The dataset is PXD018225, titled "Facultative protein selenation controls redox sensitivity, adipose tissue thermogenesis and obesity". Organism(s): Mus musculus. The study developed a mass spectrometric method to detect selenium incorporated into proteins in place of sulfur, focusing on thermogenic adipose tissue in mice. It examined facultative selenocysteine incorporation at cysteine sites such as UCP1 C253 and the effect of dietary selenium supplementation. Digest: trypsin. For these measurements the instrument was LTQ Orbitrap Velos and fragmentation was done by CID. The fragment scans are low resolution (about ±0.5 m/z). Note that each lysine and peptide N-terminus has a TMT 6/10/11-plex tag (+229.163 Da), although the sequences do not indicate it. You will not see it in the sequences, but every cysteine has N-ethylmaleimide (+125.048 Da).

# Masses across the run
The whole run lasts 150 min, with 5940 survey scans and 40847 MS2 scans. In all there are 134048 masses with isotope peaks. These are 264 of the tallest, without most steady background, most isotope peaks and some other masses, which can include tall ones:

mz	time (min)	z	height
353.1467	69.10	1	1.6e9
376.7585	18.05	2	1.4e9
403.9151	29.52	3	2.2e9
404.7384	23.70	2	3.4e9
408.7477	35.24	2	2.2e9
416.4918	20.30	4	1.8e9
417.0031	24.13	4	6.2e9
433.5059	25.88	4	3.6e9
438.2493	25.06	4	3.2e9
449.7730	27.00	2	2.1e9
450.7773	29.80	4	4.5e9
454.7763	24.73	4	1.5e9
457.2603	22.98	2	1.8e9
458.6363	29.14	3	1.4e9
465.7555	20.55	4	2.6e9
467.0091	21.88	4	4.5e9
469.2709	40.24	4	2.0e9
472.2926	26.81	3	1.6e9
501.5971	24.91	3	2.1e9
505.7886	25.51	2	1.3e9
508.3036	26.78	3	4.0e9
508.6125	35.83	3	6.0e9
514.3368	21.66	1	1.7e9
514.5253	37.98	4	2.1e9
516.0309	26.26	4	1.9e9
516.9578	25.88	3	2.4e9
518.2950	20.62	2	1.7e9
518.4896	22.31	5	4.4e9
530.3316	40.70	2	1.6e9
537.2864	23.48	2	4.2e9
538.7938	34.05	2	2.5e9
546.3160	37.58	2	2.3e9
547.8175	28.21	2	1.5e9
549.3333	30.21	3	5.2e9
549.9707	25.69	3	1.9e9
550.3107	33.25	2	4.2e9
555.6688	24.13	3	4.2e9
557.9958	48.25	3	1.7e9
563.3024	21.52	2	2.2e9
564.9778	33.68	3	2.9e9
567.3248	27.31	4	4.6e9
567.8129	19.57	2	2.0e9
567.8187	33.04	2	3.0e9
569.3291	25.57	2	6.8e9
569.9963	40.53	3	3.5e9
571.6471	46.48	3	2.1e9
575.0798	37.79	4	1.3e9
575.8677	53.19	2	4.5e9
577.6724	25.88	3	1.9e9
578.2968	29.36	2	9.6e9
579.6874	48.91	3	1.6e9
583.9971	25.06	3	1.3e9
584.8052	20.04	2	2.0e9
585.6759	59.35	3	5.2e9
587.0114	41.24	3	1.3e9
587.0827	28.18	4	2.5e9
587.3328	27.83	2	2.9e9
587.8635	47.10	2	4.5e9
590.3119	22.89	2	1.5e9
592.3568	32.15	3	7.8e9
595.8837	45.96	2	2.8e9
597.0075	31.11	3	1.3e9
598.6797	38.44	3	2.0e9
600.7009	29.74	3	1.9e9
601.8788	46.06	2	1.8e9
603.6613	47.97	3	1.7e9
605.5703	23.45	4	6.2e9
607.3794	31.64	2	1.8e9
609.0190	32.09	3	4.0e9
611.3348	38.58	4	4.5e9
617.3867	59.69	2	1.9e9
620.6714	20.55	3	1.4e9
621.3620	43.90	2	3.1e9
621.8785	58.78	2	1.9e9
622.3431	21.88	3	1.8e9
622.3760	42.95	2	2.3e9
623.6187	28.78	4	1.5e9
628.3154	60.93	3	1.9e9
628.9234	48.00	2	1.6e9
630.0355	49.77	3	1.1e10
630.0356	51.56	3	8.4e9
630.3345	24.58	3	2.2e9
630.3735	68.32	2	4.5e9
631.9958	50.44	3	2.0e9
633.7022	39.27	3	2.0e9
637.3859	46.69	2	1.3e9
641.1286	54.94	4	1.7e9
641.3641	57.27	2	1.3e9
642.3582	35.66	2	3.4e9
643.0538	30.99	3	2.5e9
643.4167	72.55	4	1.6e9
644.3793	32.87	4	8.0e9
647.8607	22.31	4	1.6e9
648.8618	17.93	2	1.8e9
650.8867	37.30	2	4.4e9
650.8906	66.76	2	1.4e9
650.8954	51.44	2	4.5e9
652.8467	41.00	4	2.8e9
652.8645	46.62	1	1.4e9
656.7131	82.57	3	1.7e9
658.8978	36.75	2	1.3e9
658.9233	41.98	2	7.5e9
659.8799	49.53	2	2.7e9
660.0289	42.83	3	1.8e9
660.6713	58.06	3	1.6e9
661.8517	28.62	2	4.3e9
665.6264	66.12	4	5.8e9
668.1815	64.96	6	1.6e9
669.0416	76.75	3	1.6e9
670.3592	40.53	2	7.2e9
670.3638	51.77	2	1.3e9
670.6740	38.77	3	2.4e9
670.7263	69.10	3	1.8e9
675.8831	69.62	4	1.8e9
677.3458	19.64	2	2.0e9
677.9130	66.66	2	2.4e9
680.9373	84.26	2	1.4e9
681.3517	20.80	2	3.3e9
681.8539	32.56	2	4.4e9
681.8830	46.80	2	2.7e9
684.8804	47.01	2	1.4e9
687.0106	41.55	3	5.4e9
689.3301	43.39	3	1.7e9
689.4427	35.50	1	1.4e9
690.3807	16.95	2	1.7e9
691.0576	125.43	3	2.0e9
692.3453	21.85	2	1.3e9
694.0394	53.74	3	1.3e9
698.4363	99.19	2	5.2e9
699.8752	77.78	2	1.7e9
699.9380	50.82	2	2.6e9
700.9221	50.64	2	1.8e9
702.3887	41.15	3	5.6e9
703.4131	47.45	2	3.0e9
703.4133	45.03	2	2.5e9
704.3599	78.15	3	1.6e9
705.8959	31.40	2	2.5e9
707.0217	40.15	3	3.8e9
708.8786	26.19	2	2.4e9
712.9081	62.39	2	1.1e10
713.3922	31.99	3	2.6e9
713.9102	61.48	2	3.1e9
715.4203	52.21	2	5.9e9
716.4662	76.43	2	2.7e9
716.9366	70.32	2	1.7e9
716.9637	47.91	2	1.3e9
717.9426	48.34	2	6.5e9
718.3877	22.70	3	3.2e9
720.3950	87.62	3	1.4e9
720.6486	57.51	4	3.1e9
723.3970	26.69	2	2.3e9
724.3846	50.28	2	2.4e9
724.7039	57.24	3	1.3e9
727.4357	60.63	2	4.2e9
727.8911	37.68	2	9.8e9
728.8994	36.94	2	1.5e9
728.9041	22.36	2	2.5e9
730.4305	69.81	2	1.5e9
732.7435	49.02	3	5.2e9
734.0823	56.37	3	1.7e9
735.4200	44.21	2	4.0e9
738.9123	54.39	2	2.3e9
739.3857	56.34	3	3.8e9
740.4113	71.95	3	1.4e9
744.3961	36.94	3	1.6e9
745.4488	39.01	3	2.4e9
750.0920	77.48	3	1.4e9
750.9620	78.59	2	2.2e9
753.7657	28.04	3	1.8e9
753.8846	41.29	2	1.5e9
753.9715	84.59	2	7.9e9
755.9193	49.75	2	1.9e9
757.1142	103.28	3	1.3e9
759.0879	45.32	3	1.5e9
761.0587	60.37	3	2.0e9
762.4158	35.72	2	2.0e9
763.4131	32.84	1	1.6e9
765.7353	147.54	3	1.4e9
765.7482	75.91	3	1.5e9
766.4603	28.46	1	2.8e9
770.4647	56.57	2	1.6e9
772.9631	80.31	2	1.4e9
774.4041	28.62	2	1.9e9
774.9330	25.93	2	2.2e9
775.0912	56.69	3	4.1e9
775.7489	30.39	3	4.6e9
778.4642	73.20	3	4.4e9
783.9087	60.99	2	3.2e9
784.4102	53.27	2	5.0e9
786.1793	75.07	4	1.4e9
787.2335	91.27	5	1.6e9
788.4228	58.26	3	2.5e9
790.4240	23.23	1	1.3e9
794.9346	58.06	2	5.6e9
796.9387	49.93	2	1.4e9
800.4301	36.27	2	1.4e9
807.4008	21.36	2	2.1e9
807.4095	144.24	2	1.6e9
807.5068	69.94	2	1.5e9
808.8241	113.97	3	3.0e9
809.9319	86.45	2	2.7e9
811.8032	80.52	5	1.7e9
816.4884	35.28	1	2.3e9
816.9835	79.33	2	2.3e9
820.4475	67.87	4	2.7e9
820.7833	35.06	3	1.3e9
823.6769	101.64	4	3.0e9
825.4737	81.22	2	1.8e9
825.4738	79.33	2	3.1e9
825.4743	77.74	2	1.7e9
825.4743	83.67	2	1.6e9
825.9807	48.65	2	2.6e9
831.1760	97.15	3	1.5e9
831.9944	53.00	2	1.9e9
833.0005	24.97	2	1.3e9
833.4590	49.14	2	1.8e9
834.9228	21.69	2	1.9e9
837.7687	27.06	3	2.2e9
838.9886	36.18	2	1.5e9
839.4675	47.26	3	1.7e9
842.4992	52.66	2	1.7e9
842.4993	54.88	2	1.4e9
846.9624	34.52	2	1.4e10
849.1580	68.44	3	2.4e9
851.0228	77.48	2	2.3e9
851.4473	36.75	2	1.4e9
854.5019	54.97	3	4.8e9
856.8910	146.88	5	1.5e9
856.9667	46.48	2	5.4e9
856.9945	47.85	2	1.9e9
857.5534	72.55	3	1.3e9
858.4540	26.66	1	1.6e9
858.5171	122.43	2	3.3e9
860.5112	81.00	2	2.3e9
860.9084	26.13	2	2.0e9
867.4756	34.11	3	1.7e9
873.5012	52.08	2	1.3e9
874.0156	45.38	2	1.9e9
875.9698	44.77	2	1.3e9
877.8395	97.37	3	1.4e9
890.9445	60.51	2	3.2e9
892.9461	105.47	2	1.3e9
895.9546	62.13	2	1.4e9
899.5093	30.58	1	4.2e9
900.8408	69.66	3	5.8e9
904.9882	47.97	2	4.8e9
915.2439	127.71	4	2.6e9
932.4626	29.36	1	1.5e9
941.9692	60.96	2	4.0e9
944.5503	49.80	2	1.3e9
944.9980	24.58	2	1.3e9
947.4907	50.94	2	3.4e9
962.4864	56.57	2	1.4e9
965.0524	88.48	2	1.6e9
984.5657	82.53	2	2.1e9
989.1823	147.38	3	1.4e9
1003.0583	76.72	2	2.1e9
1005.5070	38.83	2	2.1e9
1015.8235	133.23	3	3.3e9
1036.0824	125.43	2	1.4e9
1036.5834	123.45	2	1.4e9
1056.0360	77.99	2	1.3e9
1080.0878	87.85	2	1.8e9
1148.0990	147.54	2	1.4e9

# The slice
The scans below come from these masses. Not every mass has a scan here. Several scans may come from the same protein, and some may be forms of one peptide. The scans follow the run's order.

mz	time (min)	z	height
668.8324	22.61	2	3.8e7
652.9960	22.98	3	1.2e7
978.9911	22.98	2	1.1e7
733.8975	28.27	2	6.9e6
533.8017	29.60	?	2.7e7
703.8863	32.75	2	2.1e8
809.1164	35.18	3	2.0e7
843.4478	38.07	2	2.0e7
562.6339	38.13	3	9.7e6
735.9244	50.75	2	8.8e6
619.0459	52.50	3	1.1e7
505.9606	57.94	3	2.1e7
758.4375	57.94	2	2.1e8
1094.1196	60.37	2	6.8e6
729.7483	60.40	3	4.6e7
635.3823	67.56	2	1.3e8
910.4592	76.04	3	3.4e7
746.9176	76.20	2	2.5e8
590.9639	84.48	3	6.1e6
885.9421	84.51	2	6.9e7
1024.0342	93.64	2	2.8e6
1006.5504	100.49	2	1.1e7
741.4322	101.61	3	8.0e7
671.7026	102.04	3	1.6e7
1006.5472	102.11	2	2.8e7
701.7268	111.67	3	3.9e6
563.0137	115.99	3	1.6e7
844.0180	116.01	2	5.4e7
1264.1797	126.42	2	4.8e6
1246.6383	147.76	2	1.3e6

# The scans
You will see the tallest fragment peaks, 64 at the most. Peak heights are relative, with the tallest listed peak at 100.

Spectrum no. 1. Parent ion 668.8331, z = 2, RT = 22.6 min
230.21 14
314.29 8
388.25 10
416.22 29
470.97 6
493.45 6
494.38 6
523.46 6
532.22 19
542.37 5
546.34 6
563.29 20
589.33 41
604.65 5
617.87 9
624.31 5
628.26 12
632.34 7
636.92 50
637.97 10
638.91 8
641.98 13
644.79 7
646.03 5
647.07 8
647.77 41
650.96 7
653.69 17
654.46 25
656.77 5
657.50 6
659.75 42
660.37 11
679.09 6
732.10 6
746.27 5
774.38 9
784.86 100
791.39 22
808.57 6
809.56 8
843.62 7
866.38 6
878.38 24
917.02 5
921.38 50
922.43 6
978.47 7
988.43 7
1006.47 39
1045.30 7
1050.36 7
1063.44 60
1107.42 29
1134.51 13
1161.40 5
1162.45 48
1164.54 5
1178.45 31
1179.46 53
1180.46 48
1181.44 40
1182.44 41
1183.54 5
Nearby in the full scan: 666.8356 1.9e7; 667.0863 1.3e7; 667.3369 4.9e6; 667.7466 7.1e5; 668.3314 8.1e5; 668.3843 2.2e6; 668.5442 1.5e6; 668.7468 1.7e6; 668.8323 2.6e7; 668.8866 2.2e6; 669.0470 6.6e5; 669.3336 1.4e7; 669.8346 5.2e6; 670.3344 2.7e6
Peaks accounted for:
* 230.21 = y_4++
* 546.34 = y_5 +S
* 774.38 = y_6 +C
* 921.38 = y_7 +F
* 1050.36 = y_8 +E
* 416.22 = b_2 +GE
* 563.29 = b_3 +F
* 791.39 = b_4 +C
* 878.38 = b_5 +S
* 1006.47 = b_6 +Q
* 1063.44 = b_7 +G
* 1162.45 = b_8 +V
* 988.43 = b_6-H2O
* 388.25 = a_2
* 978.47 = a_6
* 1134.51 = a_8
* 659.75 = prec-H2O++
* 922.43 = y_7 iso1
Hits:
1) GEFCSQGVR	99%
From: Vacuolar protein sorting-associated protein 51 homolog (Vps51, Q3UVL4)

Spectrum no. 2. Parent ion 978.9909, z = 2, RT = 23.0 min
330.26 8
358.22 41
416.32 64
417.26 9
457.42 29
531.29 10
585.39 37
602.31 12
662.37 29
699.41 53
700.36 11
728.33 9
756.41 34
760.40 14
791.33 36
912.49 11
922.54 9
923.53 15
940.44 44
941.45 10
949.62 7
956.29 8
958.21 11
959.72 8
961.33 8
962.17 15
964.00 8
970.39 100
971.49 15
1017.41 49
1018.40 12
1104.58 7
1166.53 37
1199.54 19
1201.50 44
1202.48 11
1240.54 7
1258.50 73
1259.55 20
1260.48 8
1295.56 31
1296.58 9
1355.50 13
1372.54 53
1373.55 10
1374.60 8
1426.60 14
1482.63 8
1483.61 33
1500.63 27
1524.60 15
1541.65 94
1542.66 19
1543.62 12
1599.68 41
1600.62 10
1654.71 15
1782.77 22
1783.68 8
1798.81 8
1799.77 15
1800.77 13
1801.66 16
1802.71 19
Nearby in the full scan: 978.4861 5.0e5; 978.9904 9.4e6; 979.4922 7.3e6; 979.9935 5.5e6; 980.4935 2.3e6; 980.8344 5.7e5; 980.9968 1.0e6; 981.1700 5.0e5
Peaks accounted for:
* 416.32 = y_3 +IQR
* 531.29 = y_4 +D
* 662.37 = y_5 +M
* 791.33 = y_6 +E
* 1017.41 = y_8 +PE
* 1104.58 = y_9 +S
* 1201.50 = y_10 +P
* 1258.50 = y_11 +G
* 1372.54 = y_12 +N
* 1500.63 = y_13 +Q
* 1599.68 = y_14 +V
* 358.22 = b_1 +Q
* 457.42 = b_2 +V
* 585.39 = b_3 +Q
* 699.41 = b_4 +N
* 756.41 = b_5 +G
* 940.44 = b_7 +PS
* 1166.53 = b_9 +PE
* 1295.56 = b_10 +E
* 1426.60 = b_11 +M
* 1541.65 = b_12 +D
* 1654.71 = b_13 +I
* 1782.77 = b_14 +Q
* 1240.54 = y_11-H2O
* 1355.50 = y_12-NH3
* 1482.63 = y_13-H2O
* 1483.61 = y_13-NH3
* 922.54 = b_7-H2O
* 923.53 = b_7-NH3
* 1524.60 = b_12-NH3
* 330.26 = a_1
* 728.33 = a_5
* 912.49 = a_7
* 970.39 = prec-H2O++
* 417.26 = y_3 iso1
* 700.36 = b_4 iso1
* 941.45 = b_7 iso1
* 1018.40 = y_8 iso1
* 1202.48 = y_10 iso1
* 1259.55 = y_11 iso1
* 1296.58 = b_10 iso1
* 1373.55 = y_12 iso1
* 1542.66 = b_12 iso1
* 1600.62 = y_14 iso1
* 1783.68 = b_14 iso1
Hits:
1) QVQNGPSPEEMDIQR	99%
From: Ena/VASP-like protein (Evl, P70429)

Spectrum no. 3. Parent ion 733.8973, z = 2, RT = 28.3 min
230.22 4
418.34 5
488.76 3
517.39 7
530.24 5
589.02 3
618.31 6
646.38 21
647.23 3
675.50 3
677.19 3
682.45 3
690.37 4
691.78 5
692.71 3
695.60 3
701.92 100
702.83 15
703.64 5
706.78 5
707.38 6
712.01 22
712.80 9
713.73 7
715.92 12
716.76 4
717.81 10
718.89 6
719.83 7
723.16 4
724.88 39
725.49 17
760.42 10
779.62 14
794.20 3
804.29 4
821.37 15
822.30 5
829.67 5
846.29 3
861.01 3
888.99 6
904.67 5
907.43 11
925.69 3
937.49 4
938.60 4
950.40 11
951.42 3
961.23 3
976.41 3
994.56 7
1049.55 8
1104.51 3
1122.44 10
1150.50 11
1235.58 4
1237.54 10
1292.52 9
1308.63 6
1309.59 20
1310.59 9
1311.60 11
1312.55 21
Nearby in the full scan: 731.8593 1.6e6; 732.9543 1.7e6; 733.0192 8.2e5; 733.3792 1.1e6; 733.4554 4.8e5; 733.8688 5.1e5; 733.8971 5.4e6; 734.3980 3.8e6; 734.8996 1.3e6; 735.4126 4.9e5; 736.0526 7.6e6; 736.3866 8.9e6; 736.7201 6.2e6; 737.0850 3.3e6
Peaks accounted for:
* 707.38 = y_6
* 821.37 = y_7 +N
* 950.40 = y_8 +E
* 1049.55 = y_9 +V
* 1150.50 = y_10 +T
* 418.34 = b_2 +ST
* 517.39 = b_3 +V
* 646.38 = b_4 +E
* 760.42 = b_5 +N
* 907.43 = b_6 +F
* 994.56 = b_7 +S
* 1122.44 = b_8 +Q
* 1235.58 = b_9 +L
* 1292.52 = b_10 +G
* 690.37 = y_6-NH3
* 804.29 = y_7-NH3
* 976.41 = b_7-H2O
* 1104.51 = b_8-H2O
* 618.31 = a_4
* 724.88 = prec-H2O++
* 647.23 = b_4 iso1
* 822.30 = y_7 iso1
* 951.42 = y_8 iso1
Hits:
1) STVENFSQLGR	99%
From: Nucleolar pre-ribosomal-associated protein 1 (Urb1, Q571H0)

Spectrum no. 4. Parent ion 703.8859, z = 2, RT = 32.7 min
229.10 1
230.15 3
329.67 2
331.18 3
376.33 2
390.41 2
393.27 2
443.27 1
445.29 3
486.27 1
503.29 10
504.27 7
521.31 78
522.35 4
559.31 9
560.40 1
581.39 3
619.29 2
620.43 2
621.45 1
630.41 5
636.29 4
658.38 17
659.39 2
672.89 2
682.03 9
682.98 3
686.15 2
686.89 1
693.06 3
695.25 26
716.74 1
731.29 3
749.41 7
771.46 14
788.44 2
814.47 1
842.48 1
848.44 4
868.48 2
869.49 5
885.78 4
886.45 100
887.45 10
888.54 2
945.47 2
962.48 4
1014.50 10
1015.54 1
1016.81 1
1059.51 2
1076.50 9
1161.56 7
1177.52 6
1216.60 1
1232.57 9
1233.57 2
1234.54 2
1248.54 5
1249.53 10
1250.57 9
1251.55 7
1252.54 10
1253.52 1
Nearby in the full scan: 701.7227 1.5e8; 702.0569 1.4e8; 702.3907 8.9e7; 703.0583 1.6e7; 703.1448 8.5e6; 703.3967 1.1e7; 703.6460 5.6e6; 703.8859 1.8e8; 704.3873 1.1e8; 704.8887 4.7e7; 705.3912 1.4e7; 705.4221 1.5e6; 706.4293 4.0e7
Peaks accounted for:
* 521.31 = y_4
* 636.29 = y_5 +D
* 749.41 = y_6 +I
* 848.44 = y_7 +V
* 962.48 = y_8 +N
* 1076.50 = y_9 +N
* 331.18 = b_1 +T
* 445.29 = b_2 +N
* 559.31 = b_3 +N
* 658.38 = b_4 +V
* 771.46 = b_5 +I
* 886.45 = b_6 +D
* 1014.50 = b_7 +Q
* 1161.56 = b_8 +F
* 1232.57 = b_9 +A
* 503.29 = y_4-H2O
* 731.29 = y_6-H2O
* 869.49 = b_6-NH3
* 630.41 = a_4
* 522.35 = y_4 iso1
* 560.40 = b_3 iso1
* 659.39 = b_4 iso1
* 887.45 = b_6 iso1
* 1015.54 = b_7 iso1
* 1233.57 = b_9 iso1
Hits:
1) TNNVIDQFAR	99%
From: Protein O-mannosyl-transferase TMEM260 (Tmem260, Q8BMD6)

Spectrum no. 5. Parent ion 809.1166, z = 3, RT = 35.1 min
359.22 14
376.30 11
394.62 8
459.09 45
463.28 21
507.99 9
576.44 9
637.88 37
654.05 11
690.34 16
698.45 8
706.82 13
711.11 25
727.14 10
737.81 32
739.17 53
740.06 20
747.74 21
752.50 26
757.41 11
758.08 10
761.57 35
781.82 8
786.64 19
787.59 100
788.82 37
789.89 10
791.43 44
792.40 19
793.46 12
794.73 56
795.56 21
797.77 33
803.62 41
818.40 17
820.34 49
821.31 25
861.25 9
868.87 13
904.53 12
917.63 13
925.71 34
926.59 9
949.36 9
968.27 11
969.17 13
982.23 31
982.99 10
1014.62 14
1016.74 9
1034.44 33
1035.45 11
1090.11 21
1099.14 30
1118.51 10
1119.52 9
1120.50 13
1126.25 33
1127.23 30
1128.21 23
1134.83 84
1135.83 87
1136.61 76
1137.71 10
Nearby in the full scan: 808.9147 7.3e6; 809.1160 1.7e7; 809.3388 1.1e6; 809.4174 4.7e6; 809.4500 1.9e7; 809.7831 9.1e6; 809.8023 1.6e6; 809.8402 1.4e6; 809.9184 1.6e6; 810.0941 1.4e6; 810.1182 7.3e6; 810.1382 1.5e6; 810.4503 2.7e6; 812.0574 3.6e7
Peaks accounted for:
* 376.30 = y_1 +K
* 463.28 = y_2 +S
* 576.44 = y_3 +L
* 690.34 = y_4 +N
* 791.43 = y_5 +T
* 904.53 = y_6 +I
* 739.17 = y_9++ +KNT
* 803.62 = y_10++ +E
* 861.25 = y_11++ +D
* 1034.44 = y_14++ +MTN
* 359.22 = b_1 +E
* 820.34 = b_5
* 949.36 = b_6 +E
* 654.05 = b_7++ +K
* 711.11 = b_8++ +N
* 761.57 = b_9++ +T
* 818.40 = b_10++ +I
* 925.71 = b_12++ +TN
* 982.23 = b_13++ +L
* 752.50 = b_9-H2O++
* 1016.74 = b_14-H2O++
* 792.40 = y_5 iso1
* 821.31 = b_5 iso1
Hits:
1) EMTNDEKNTITNLSK	99%
From: DNA topoisomerase 1 (Top1, Q04750)

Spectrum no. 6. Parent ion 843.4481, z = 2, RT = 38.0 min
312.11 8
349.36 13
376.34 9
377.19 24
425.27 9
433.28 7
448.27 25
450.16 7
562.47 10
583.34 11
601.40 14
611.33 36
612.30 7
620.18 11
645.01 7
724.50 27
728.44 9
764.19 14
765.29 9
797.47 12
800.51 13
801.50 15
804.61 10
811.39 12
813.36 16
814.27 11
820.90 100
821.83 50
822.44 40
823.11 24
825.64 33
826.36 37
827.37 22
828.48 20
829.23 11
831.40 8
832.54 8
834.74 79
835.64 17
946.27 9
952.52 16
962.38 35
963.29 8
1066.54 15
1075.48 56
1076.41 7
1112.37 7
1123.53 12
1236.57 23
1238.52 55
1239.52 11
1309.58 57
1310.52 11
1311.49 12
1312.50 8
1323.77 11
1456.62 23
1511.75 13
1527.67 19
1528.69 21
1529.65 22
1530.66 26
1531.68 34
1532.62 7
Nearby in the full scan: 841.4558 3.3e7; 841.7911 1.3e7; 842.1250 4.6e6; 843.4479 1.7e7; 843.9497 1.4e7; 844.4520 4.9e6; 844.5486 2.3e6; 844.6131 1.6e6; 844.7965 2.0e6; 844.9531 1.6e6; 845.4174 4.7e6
Peaks accounted for:
* 450.16 = y_4
* 620.18 = y_6 +GI
* 962.38 = y_9 +NNN
* 1075.48 = y_10 +L
* 1238.52 = y_11 +Y
* 1309.58 = y_12 +A
* 377.19 = b_1 +F
* 448.27 = b_2 +A
* 611.33 = b_3 +Y
* 724.50 = b_4 +L
* 952.52 = b_6 +NN
* 1066.54 = b_7 +N
* 1123.53 = b_8 +G
* 1236.57 = b_9 +I
* 1323.77 = b_10 +S
* 1511.75 = b_12 +ST
* 433.28 = y_4-NH3
* 583.34 = a_3
* 834.74 = prec-H2O++
* 612.30 = b_3 iso1
* 963.29 = y_9 iso1
* 1076.41 = y_10 iso1
* 1239.52 = y_11 iso1
* 1310.52 = y_12 iso1
Hits:
1) FAYLNNNGISSTR	99%
From: C-type lectin domain family 2 member D (Clec2d, Q91V08)

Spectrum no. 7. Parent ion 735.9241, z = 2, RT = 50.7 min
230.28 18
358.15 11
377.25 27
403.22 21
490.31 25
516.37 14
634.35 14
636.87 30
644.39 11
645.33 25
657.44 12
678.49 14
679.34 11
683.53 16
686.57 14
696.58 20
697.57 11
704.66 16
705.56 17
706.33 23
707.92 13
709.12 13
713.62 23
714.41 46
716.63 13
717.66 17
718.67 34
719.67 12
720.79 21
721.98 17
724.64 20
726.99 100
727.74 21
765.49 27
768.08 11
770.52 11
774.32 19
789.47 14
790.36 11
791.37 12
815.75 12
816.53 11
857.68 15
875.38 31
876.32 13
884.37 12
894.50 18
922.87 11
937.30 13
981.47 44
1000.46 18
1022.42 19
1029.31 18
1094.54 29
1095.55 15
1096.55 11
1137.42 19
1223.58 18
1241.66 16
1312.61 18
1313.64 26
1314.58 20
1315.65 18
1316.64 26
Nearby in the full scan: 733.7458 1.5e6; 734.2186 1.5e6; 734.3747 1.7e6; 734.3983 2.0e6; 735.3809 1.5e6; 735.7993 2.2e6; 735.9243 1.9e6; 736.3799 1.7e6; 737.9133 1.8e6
Peaks accounted for:
* 765.49 = y_4
* 894.50 = y_5 +E
* 981.47 = y_6 +S
* 1094.54 = y_7 +L
* 377.25 = b_1 +F
* 706.33 = b_4 +LSE
* 358.15 = y_1-H2O
* 490.31 = y_2 or b_2
* 726.99 = prec-H2O++
Hits:
1) FLSEFQNK	99%
From: Serine protease HTRA3 (Htra3, Q9D236)

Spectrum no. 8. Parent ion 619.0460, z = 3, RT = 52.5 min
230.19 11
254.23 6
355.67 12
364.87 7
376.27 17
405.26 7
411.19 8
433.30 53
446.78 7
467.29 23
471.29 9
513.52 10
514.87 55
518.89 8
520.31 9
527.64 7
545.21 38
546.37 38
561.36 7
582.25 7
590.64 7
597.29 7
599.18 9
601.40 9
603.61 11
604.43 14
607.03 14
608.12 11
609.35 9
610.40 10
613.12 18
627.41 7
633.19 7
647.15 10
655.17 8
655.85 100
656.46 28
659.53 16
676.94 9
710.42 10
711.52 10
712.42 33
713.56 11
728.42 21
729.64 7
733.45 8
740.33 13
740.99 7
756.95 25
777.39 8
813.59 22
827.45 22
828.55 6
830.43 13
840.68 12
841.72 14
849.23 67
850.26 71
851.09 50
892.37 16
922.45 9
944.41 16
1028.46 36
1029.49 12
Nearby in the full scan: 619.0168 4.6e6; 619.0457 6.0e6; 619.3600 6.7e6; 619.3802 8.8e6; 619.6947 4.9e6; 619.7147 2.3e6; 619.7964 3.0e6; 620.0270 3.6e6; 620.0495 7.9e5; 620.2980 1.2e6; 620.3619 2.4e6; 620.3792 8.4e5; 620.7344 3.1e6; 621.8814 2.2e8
Peaks accounted for:
* 376.27 = y_1 +K
* 733.45 = y_2 +K
* 467.29 = y_4++ +SL
* 582.25 = y_6++ +TE
* 655.85 = y_7++ +F
* 756.95 = y_9++ +SD
* 545.21 = b_3 +LSD
* 922.45 = b_6 +FTE
* 740.33 = b_9++ +SLK
* 613.12 = prec-H2O+++
Hits:
1) LSDFTESLKK	99%
From: Spastin (Spast, Q9QYY8)

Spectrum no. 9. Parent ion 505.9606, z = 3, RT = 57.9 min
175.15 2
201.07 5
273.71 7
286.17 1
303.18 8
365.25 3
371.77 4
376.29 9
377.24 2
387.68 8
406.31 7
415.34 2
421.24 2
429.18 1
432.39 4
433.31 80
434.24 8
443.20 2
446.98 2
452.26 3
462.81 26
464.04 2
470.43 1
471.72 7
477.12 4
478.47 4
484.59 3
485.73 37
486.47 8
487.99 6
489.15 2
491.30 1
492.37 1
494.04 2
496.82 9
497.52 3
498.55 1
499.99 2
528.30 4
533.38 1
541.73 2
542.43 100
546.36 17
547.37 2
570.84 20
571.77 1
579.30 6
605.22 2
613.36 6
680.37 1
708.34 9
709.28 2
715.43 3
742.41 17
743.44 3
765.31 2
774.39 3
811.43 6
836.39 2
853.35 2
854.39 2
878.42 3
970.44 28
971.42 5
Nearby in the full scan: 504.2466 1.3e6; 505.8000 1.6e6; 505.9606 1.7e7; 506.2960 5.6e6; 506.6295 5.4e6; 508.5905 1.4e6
Peaks accounted for:
* 376.29 = y_1 +K
* 433.31 = y_2 +G
* 546.36 = y_3 +L
* 273.71 = y_3++
* 774.39 = y_4 +C
* 387.68 = y_4++
* 452.26 = y_5++ +E
* 487.99 = y_6++ +A
* 613.36 = b_4
* 742.41 = b_5 +E
* 371.77 = b_5++
* 970.44 = b_6 +C
* 485.73 = b_6++
* 570.84 = b_8++ +LG
* 542.43 = b_7++ or b_3
* 377.24 = y_1 iso1
* 434.24 = y_2 iso1
* 547.37 = y_3 iso1
* 743.44 = b_5 iso1
* 971.42 = b_6 iso1
Hits:
1) NVVAECLGK	99%
From: Cullin-associated NEDD8-dissociated protein 1 (Cand1, Q6ZQ38)

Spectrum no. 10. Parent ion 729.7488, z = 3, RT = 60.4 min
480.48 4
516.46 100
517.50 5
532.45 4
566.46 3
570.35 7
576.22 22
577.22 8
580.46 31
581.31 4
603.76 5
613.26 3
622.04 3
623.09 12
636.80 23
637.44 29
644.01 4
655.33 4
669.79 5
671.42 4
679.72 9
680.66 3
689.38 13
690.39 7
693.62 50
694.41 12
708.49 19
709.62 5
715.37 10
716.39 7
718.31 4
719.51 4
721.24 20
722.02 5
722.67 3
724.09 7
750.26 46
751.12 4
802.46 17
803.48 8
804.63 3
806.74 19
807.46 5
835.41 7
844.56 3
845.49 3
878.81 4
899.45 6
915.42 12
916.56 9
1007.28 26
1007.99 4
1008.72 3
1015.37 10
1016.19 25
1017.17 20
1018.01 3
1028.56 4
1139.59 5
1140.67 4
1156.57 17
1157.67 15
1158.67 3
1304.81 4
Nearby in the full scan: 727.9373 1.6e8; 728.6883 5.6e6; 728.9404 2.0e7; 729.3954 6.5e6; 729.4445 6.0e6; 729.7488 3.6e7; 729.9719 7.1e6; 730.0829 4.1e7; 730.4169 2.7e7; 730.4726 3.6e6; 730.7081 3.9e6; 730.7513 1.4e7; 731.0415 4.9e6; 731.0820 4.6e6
Peaks accounted for:
* 576.22 = y_5
* 689.38 = y_6 +L
* 802.46 = y_7 +L
* 915.42 = y_8 +L
* 1028.56 = y_9 +L
* 1156.57 = y_10 +Q
* 516.46 = b_4++
* 580.46 = b_5++ +Q
* 693.62 = b_7++ +LL
* 750.26 = b_8++ +L
* 806.74 = b_9++ +L
* 1007.28 = b_13++
* 671.42 = y_6-H2O
* 1139.59 = y_10-NH3
* 636.80 = b_6++ or y_11++
* 577.22 = y_5 iso1
* 690.39 = y_6 iso1
* 803.48 = y_7 iso1
* 1140.67 = y_10-NH3 iso1
* 1157.67 = y_10 iso1
Hits:
1) KCTDQLLLLGQTDR	99%
From: WD repeat-containing protein 11 (Wdr11, Q8K1X1)

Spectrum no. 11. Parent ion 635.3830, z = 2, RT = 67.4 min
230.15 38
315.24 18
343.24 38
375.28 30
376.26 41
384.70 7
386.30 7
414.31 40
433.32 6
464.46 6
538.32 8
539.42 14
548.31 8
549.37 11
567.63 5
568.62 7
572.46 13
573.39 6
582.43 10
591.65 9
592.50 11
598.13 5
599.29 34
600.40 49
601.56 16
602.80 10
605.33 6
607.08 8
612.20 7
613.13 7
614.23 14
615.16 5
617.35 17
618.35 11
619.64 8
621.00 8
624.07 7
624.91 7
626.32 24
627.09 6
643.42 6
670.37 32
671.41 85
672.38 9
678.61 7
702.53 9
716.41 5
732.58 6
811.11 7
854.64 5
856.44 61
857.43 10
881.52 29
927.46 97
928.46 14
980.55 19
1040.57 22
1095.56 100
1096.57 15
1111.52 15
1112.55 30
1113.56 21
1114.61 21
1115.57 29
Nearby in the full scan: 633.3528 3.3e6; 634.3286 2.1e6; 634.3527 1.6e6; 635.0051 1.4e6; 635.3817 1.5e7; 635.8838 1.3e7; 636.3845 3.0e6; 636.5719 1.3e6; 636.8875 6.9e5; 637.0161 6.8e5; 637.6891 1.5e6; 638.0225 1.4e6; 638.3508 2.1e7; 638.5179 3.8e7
Peaks accounted for:
* 599.29 = y_5
* 670.37 = y_6 +A
* 856.44 = y_7 +W
* 927.46 = y_8 +A
* 464.46 = y_8++
* 343.24 = b_1 +L
* 414.31 = b_2 +A
* 600.40 = b_3 +W
* 671.41 = b_4 +A
* 881.52 = b_6 +PL
* 980.55 = b_7 +V
* 1095.56 = b_8 +D
* 582.43 = b_3-H2O
* 315.24 = a_1
* 386.30 = a_2
* 572.46 = a_3
* 643.42 = a_4
* 626.32 = prec-H2O++
* 601.56 = b_3 iso1
* 672.38 = b_4 iso1
* 857.43 = y_7 iso1
* 928.46 = y_8 iso1
* 1096.57 = b_8 iso1
Hits:
1) LAWAPLVDR	99%
From: Major facilitator superfamily domain-containing protein 3 (Mfsd3, Q5U419)

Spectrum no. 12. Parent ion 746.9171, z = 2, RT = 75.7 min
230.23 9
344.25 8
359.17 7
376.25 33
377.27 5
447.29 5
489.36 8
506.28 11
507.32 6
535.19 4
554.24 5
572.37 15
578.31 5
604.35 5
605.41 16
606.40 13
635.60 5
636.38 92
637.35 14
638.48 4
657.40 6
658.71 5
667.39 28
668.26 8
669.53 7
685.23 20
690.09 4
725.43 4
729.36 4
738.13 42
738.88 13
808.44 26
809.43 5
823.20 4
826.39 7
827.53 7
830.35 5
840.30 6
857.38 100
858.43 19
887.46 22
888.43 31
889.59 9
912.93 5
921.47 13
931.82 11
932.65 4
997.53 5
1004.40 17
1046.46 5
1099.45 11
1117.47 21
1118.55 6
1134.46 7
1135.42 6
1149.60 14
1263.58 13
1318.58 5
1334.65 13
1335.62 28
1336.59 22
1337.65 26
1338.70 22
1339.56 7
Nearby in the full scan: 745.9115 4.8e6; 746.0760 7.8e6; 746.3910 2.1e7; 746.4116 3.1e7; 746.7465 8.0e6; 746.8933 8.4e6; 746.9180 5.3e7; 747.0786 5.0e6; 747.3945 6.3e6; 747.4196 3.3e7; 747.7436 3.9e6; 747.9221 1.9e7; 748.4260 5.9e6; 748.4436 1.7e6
Peaks accounted for:
* 376.25 = y_1 +K
* 489.36 = y_2 +L
* 636.38 = y_3 +F
* 808.44 = y_5 +GD
* 921.47 = y_6 +I
* 1149.60 = y_7 +C
* 344.25 = b_1 +N
* 572.37 = b_2 +C
* 685.23 = b_3 +I
* 857.38 = b_5 +GD
* 1004.40 = b_6 +F
* 1117.47 = b_7 +L
* 359.17 = y_1-NH3
* 554.24 = b_2-H2O
* 667.39 = b_3-H2O
* 725.43 = b_4-NH3
* 840.30 = b_5-NH3
* 1099.45 = b_7-H2O
* 657.40 = a_3
* 738.13 = prec-H2O++
* 377.27 = y_1 iso1
* 637.35 = y_3 iso1
* 809.43 = y_5 iso1
* 858.43 = b_5 iso1
* 1118.55 = b_7 iso1
Hits:
1) NCIGDFLK	99%
From: Cullin-associated NEDD8-dissociated protein 1 (Cand1, Q6ZQ38)

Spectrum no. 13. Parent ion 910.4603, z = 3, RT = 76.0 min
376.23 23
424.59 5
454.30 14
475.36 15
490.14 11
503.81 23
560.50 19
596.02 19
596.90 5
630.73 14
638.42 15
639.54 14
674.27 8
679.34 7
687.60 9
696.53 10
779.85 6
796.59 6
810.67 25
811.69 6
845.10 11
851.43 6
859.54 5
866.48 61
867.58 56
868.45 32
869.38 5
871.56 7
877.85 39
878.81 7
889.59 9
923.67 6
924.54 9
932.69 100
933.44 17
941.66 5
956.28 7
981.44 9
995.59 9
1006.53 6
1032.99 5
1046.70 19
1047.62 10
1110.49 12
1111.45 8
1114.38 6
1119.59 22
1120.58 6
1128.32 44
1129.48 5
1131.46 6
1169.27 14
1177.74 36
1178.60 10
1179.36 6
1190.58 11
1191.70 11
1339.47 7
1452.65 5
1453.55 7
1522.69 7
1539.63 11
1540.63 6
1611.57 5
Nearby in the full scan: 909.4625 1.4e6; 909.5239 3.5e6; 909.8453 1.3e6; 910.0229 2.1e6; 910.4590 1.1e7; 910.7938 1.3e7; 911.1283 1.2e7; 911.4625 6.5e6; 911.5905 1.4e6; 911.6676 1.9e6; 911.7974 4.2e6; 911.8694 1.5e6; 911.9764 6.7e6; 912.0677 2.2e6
Peaks accounted for:
* 376.23 = y_1 +K
* 475.36 = y_2 +V
* 638.42 = y_3 +Y
* 866.48 = y_5 +PM
* 995.59 = y_6 +E
* 1110.49 = y_7 +D
* 1452.65 = y_9 +NC
* 1539.63 = y_10 +S
* 679.34 = b_4
* 454.30 = b_5++ +C
* 1006.53 = b_6 +V
* 503.81 = b_6++
* 1119.59 = b_7 +L
* 560.50 = b_7++
* 1190.58 = b_8 +A
* 596.02 = b_8++
* 696.53 = b_10++ +SN
* 810.67 = b_11++ +C
* 932.69 = b_13++ +DE
* 981.44 = b_14++ +P
* 1046.70 = b_15++ +M
* 1128.32 = b_16++ +Y
* 1177.74 = b_17++ +V
* 1522.69 = y_10-NH3
* 687.60 = b_10-H2O++
* 1111.45 = y_7 iso1
* 1120.58 = b_7 iso1
* 1540.63 = y_10 iso1
Hits:
1) QAHLCVLASNCDEPMYVK	99%
From: Small ribosomal subunit protein eS12 (Rps12, P63323)

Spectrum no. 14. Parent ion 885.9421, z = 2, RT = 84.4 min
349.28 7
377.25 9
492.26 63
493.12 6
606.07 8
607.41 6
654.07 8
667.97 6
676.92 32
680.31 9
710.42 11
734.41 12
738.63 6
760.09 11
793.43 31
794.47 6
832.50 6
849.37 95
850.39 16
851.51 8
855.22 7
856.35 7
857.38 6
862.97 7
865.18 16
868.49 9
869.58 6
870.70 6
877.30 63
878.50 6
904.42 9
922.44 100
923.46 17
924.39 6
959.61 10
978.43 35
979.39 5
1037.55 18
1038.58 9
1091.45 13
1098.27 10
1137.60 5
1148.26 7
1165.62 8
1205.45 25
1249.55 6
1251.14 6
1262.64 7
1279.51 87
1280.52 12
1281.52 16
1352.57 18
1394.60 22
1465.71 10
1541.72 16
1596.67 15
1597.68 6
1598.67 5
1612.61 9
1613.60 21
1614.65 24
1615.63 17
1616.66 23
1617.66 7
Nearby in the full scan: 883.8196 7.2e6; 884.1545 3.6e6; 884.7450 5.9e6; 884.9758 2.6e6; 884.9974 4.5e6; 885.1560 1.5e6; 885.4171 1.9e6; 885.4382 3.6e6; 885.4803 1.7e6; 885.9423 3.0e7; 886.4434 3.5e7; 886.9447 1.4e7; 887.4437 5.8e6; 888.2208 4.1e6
Peaks accounted for:
* 680.31 = y_5
* 793.43 = y_6 +L
* 922.44 = y_7 +E
* 1037.55 = y_8 +D
* 1165.62 = y_9 +Q
* 1279.51 = y_10 +N
* 1394.60 = y_11 +D
* 377.25 = b_1 +F
* 492.26 = b_2 +D
* 734.41 = b_4 +NQ
* 849.37 = b_5 +D
* 978.43 = b_6 +E
* 1091.45 = b_7 +L
* 1205.45 = b_8 +N
* 1352.57 = b_9 +F
* 1465.71 = b_10 +L
* 1596.67 = b_11 +M
* 904.42 = y_7-H2O
* 1262.64 = y_10-NH3
* 349.28 = a_1
* 877.30 = prec-H2O++
* 493.12 = b_2 iso1
* 794.47 = y_6 iso1
* 850.39 = b_5 iso1
* 923.46 = y_7 iso1
* 979.39 = b_6 iso1
* 1038.58 = y_8 iso1
* 1280.52 = y_10 iso1
* 1597.68 = b_11 iso1
Hits:
1) FDNQDELNFLMR	99%
From: C-type lectin domain family 2 member D (Clec2d, Q91V08)

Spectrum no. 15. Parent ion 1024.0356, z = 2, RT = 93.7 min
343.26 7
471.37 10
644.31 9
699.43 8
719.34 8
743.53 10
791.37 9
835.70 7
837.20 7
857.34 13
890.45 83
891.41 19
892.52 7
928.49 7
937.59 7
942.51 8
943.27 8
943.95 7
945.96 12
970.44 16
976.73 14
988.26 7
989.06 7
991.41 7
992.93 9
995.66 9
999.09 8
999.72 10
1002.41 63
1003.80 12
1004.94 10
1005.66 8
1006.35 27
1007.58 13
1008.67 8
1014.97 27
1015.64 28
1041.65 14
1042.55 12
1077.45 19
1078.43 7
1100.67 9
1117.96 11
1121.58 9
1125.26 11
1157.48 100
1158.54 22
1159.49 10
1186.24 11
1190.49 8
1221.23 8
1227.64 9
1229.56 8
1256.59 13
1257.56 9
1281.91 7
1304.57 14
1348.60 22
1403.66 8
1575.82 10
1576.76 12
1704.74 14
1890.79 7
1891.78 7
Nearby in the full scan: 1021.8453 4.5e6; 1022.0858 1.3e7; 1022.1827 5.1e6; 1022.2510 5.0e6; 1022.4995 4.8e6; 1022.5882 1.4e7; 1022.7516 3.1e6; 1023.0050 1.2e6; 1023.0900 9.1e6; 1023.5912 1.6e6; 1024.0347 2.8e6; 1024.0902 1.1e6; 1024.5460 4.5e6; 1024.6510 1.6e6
Peaks accounted for:
* 791.37 = y_7
* 890.45 = y_8 +V
* 1348.60 = y_12
* 1576.76 = y_13 +C
* 1704.74 = y_14 +Q
* 343.26 = b_1 +L
* 471.37 = b_2 +Q
* 699.43 = b_3 +C
* 1042.55 = b_6 +PFV
* 1157.48 = b_7 +D
* 1256.59 = b_8 +V
* 1014.97 = prec-H2O++
* 891.41 = y_8 iso1
* 1158.54 = b_7 iso1
* 1257.56 = b_8 iso1
Hits:
1) LQCPFVDVPTGTYPR	99%
From: Rho GTPase-activating protein 5 (Arhgap5, P97393)

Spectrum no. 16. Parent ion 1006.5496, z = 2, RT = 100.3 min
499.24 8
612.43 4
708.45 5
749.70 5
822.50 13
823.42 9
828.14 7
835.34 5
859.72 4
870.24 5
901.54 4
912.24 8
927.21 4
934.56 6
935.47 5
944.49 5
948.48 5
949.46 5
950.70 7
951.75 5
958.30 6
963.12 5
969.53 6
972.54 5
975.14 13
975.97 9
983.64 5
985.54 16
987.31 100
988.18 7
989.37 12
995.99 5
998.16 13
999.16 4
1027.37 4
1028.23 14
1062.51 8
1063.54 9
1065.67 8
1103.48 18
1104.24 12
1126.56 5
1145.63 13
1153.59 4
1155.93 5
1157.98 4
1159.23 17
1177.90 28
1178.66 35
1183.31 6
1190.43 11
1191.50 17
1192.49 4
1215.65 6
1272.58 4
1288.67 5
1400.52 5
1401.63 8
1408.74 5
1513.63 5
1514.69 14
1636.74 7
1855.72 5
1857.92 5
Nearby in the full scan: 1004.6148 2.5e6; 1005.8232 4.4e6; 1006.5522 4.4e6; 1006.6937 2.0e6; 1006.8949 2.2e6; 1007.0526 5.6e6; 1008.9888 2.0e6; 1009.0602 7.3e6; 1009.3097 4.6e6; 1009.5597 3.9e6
Peaks accounted for:
* 499.24 = y_4
* 612.43 = y_5 +L
* 822.50 = y_7 +PI
* 950.70 = y_8 +Q
* 835.34 = b_4
* 948.48 = b_5 +L
* 1062.51 = b_6 +N
* 1190.43 = b_7 +Q
* 708.45 = y_6-NH3
* 1288.67 = y_11-H2O
* 823.42 = y_7 iso1
Hits:
1) FCTELNQPILPNIR	90%
From: Endonuclease/exonuclease/phosphatase family domain-containing protein 1 (Eepd1, Q3TGW2)

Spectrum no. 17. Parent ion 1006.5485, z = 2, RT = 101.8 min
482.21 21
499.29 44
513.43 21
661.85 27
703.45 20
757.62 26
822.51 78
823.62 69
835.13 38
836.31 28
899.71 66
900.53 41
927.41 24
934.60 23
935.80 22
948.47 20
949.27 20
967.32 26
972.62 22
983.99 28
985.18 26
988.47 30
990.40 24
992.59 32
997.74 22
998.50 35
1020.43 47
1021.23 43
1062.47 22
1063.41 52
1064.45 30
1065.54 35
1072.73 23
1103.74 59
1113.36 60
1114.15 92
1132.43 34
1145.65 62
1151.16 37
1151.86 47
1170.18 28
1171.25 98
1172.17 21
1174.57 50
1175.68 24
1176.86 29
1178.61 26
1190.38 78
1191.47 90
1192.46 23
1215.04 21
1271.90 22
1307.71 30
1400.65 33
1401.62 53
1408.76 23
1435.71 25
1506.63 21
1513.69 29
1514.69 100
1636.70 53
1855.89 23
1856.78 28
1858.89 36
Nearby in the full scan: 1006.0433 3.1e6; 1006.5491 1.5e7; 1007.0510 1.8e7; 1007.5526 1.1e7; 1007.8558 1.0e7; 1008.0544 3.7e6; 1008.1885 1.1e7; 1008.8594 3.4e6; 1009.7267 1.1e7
The same precursor as scan 16, but 2 min later. Recurring here: that scan's b_4, b_5, b_6, b_7, y_4 and y_7.
Peaks accounted for:
* 499.29 = y_4
* 822.51 = y_7 +PIL
* 835.13 = b_4
* 948.47 = b_5 +L
* 1062.47 = b_6 +N
* 1190.38 = b_7 +Q
* 1400.65 = b_9 +PI
* 1513.69 = b_10 +L
* 482.21 = y_4-NH3
* 997.74 = prec-H2O++
Hits:
1) FCTELNQPILPNIR	90%
From: Endonuclease/exonuclease/phosphatase family domain-containing protein 1 (Eepd1, Q3TGW2)

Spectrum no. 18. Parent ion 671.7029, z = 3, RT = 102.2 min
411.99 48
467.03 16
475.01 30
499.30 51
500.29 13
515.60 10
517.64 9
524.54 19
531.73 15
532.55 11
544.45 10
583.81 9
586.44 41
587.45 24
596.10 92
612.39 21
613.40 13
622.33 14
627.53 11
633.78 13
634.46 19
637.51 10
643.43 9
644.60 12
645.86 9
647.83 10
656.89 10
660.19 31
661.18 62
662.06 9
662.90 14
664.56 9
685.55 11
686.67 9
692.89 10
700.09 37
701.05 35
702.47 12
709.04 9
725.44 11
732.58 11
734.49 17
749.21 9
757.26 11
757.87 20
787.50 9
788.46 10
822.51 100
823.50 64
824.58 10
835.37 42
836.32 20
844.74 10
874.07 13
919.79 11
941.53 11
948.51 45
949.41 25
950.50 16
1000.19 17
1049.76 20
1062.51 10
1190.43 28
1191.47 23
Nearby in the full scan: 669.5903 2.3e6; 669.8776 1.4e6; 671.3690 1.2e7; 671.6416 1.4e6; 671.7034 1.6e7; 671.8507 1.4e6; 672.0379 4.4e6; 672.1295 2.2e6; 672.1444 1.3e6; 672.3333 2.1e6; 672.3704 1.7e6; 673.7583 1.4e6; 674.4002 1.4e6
Peaks accounted for:
* 499.30 = y_4
* 612.39 = y_5 +L
* 725.44 = y_6 +I
* 822.51 = y_7 +P
* 411.99 = y_7++
* 835.37 = b_4
* 948.51 = b_5 +L
* 1062.51 = b_6 +N
* 596.10 = b_7++ +Q
* 644.60 = b_8++ +P
* 757.87 = b_10++ +IL
* 500.29 = y_4 iso1
* 823.50 = y_7 iso1
* 836.32 = b_4 iso1
* 949.41 = b_5 iso1
Hits:
1) FCTELNQPILPNIR with an M+1 precursor	99%
From: Endonuclease/exonuclease/phosphatase family domain-containing protein 1 (Eepd1, Q3TGW2)

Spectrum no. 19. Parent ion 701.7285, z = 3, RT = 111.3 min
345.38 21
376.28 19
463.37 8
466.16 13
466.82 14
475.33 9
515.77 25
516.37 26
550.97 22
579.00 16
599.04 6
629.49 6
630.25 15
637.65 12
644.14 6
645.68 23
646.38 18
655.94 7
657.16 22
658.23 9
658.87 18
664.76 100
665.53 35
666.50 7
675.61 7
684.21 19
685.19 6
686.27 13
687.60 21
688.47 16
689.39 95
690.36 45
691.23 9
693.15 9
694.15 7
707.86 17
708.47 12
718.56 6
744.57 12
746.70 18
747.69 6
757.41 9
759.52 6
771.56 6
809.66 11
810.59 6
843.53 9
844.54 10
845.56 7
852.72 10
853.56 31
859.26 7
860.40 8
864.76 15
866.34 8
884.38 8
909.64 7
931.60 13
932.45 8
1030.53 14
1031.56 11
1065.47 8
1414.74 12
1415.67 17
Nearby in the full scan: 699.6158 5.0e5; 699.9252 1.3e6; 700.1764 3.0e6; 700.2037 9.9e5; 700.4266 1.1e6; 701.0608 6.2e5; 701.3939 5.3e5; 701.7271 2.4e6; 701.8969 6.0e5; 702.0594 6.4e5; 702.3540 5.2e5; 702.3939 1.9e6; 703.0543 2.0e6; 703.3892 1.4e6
Peaks accounted for:
* 376.28 = y_1 +K
* 463.37 = y_2 +S
* 689.39 = y_4 +PE
* 345.38 = y_4++
* 860.40 = b_6
* 931.60 = b_7 +A
* 466.16 = b_7++
* 1030.53 = b_8 +V
* 515.77 = b_8++
* 630.25 = b_9++ +C
* 1414.74 = b_11 +GV
* 707.86 = b_11++
* 864.76 = b_14++ +PES
* 771.56 = y_5-NH3
* 690.36 = y_4 iso1
* 932.45 = b_7 iso1
* 1031.56 = b_8 iso1
Hits:
1) VVDGIFAVCGVPESK	99%
From: Histidine--tRNA ligase, mitochondrial (Hars2, Q99KK9)

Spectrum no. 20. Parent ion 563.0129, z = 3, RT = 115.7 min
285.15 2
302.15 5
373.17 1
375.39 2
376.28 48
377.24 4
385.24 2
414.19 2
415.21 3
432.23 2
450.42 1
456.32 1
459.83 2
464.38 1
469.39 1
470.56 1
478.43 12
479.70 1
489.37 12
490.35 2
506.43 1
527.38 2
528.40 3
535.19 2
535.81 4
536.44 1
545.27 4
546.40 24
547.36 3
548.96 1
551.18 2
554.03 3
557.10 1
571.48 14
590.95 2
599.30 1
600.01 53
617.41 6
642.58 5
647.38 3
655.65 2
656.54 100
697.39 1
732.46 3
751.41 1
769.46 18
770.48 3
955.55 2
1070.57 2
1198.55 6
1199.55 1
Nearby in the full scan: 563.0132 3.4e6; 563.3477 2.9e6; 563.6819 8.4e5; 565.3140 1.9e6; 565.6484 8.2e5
Peaks accounted for:
* 376.28 = y_1 +K
* 489.37 = y_2 +I
* 546.40 = y_3 +G
* 617.41 = y_4 +A
* 732.46 = y_5 +D
* 527.38 = b_3 +IIA
* 769.46 = b_5 +EL
* 955.55 = b_6 +W
* 478.43 = b_6++
* 1070.57 = b_7 +D
* 535.81 = b_7++
* 571.48 = b_8++ +A
* 1198.55 = b_9 +G
* 600.01 = b_9++
* 656.54 = b_10++ +I
* 528.40 = y_3-H2O
* 647.38 = b_10-H2O++
* 377.24 = y_1 iso1
* 490.35 = y_2 iso1
* 547.36 = y_3 iso1
* 770.48 = b_5 iso1
* 1199.55 = b_9 iso1
Hits:
1) IIAELWDAGIK	99%
From: Histidine--tRNA ligase, mitochondrial (Hars2, Q99KK9)

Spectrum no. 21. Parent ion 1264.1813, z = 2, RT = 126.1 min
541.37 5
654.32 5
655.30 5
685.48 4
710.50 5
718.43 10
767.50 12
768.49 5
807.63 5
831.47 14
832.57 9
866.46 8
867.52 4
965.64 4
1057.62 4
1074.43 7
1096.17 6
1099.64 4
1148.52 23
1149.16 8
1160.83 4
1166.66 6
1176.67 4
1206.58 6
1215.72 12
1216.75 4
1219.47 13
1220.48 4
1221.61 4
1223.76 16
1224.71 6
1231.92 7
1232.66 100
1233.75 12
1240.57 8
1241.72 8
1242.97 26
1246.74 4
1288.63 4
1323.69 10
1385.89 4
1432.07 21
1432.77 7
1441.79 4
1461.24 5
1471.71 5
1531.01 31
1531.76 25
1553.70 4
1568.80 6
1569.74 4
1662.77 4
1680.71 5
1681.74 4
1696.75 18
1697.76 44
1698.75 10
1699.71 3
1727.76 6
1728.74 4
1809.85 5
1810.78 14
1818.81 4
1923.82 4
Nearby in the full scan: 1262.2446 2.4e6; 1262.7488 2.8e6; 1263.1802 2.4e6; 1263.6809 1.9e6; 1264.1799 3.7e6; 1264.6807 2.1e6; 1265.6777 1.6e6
Peaks accounted for:
* 710.50 = y_4
* 866.46 = y_6 +GV
* 965.64 = y_7 +V
* 1240.57 = y_10 +GSM
* 1696.75 = y_14
* 1809.85 = y_15 +L
* 718.43 = b_4
* 831.47 = b_5 +L
* 1057.62 = b_7 +PE
* 1166.66 = y_9-NH3
* 832.57 = b_5 iso1
* 867.52 = y_6 iso1
Hits:
1) DM[+15.9949]IILPEMVGSMVGVYNGK	90%
From: Small ribosomal subunit protein uS19 (Rps15, P62843)

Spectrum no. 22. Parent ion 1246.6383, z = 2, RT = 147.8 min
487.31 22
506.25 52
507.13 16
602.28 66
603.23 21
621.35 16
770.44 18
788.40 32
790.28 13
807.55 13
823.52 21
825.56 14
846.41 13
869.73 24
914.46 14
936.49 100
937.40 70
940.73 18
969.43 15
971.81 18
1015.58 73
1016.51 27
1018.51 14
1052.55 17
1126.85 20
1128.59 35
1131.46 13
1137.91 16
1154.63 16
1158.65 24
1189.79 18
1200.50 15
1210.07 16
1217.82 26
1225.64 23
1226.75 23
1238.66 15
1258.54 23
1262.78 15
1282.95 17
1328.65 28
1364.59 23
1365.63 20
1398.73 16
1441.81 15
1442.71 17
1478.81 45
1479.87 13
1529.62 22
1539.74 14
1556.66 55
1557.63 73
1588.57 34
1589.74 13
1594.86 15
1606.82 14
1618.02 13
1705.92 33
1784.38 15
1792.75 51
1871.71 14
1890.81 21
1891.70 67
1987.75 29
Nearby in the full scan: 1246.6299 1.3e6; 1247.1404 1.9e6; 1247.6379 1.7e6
Peaks accounted for:
* 506.25 = y_4
* 621.35 = y_5 +D
* 936.49 = y_8 +IMA
* 1364.59 = y_12
* 1890.81 = y_17
* 487.31 = b_2 +QE
* 602.28 = b_3 +D
* 788.40 = b_5 +VS
* 1015.58 = b_7 +VQ
* 1128.59 = b_8 +L
* 1328.65 = b_10 +EA
* 1441.81 = b_11 +L
* 1556.66 = b_12 +D
* 770.44 = b_5-H2O
* 1539.74 = b_12-NH3
* 507.13 = y_4 iso1
* 937.40 = y_8 iso1
* 1016.51 = b_7 iso1
* 1365.63 = y_12 iso1
Hits:
1) QEDVSVQLEALDIMADMLSR	99%
From: Cullin-associated NEDD8-dissociated protein 1 (Cand1, Q6ZQ38)

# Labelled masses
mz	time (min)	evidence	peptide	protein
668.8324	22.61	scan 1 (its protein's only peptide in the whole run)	GEFCSQGVR	Vps51 (rests on one peptide)
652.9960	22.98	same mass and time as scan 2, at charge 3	QVQNGPSPEEMDIQR	Evl
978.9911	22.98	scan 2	QVQNGPSPEEMDIQR	Evl
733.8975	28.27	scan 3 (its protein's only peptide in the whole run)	STVENFSQLGR	Urb1 (rests on one peptide)
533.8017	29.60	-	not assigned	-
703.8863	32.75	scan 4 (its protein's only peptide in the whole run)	TNNVIDQFAR	Tmem260 (rests on one peptide)
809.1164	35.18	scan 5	EMTNDEKNTITNLSK	Top1
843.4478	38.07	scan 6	FAYLNNNGISSTR	Clec2d
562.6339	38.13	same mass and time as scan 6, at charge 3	FAYLNNNGISSTR	Clec2d
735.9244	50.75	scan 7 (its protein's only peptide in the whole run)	FLSEFQNK	Htra3 (rests on one peptide)
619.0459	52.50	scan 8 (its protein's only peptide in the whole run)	LSDFTESLKK	Spast (rests on one peptide)
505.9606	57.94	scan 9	NVVAECLGK	Cand1
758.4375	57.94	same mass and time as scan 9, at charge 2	NVVAECLGK	Cand1
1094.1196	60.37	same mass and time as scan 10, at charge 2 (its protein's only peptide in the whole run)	KCTDQLLLLGQTDR	Wdr11 (rests on one peptide)
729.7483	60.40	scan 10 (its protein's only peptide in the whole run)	KCTDQLLLLGQTDR	Wdr11 (rests on one peptide)
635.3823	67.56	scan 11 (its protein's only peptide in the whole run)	LAWAPLVDR	Mfsd3 (rests on one peptide)
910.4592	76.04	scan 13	QAHLCVLASNCDEPMYVK	Rps12
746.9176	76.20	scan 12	NCIGDFLK	Cand1
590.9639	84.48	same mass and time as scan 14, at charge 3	FDNQDELNFLMR	Clec2d
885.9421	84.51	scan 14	FDNQDELNFLMR	Clec2d
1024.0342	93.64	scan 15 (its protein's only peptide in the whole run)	LQCPFVDVPTGTYPR	Arhgap5 (rests on one peptide)
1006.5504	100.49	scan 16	FCTELNQPILPNIR	Eepd1
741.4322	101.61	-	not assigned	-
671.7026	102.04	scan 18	FCTELNQPILPNIR with an M+1 precursor	Eepd1
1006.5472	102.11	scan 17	FCTELNQPILPNIR	Eepd1
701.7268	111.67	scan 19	VVDGIFAVCGVPESK	Hars2
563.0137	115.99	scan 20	IIAELWDAGIK	Hars2
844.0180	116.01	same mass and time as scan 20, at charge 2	IIAELWDAGIK	Hars2
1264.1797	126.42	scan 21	DM[+15.9949]IILPEMVGSMVGVYNGK	Rps15
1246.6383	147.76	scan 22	QEDVSVQLEALDIMADMLSR	Cand1

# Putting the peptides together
- Scans 6 and 14: 2 peptides of C-type lectin domain family 2 member D (Clec2d, Q91V08). These scans cover residues 118-129 and 169-181 of its 207 residues.
- Scans 9, 12 and 22: 3 peptides of Cullin-associated NEDD8-dissociated protein 1 (Cand1, Q6ZQ38). These scans cover residues 145-164, 949-957 and 1006-1013 of its 1230 residues.
- Scans 19 and 20: 2 peptides of Histidine--tRNA ligase, mitochondrial (Hars2, Q99KK9). These scans cover residues 216-230 and 427-437 of its 505 residues.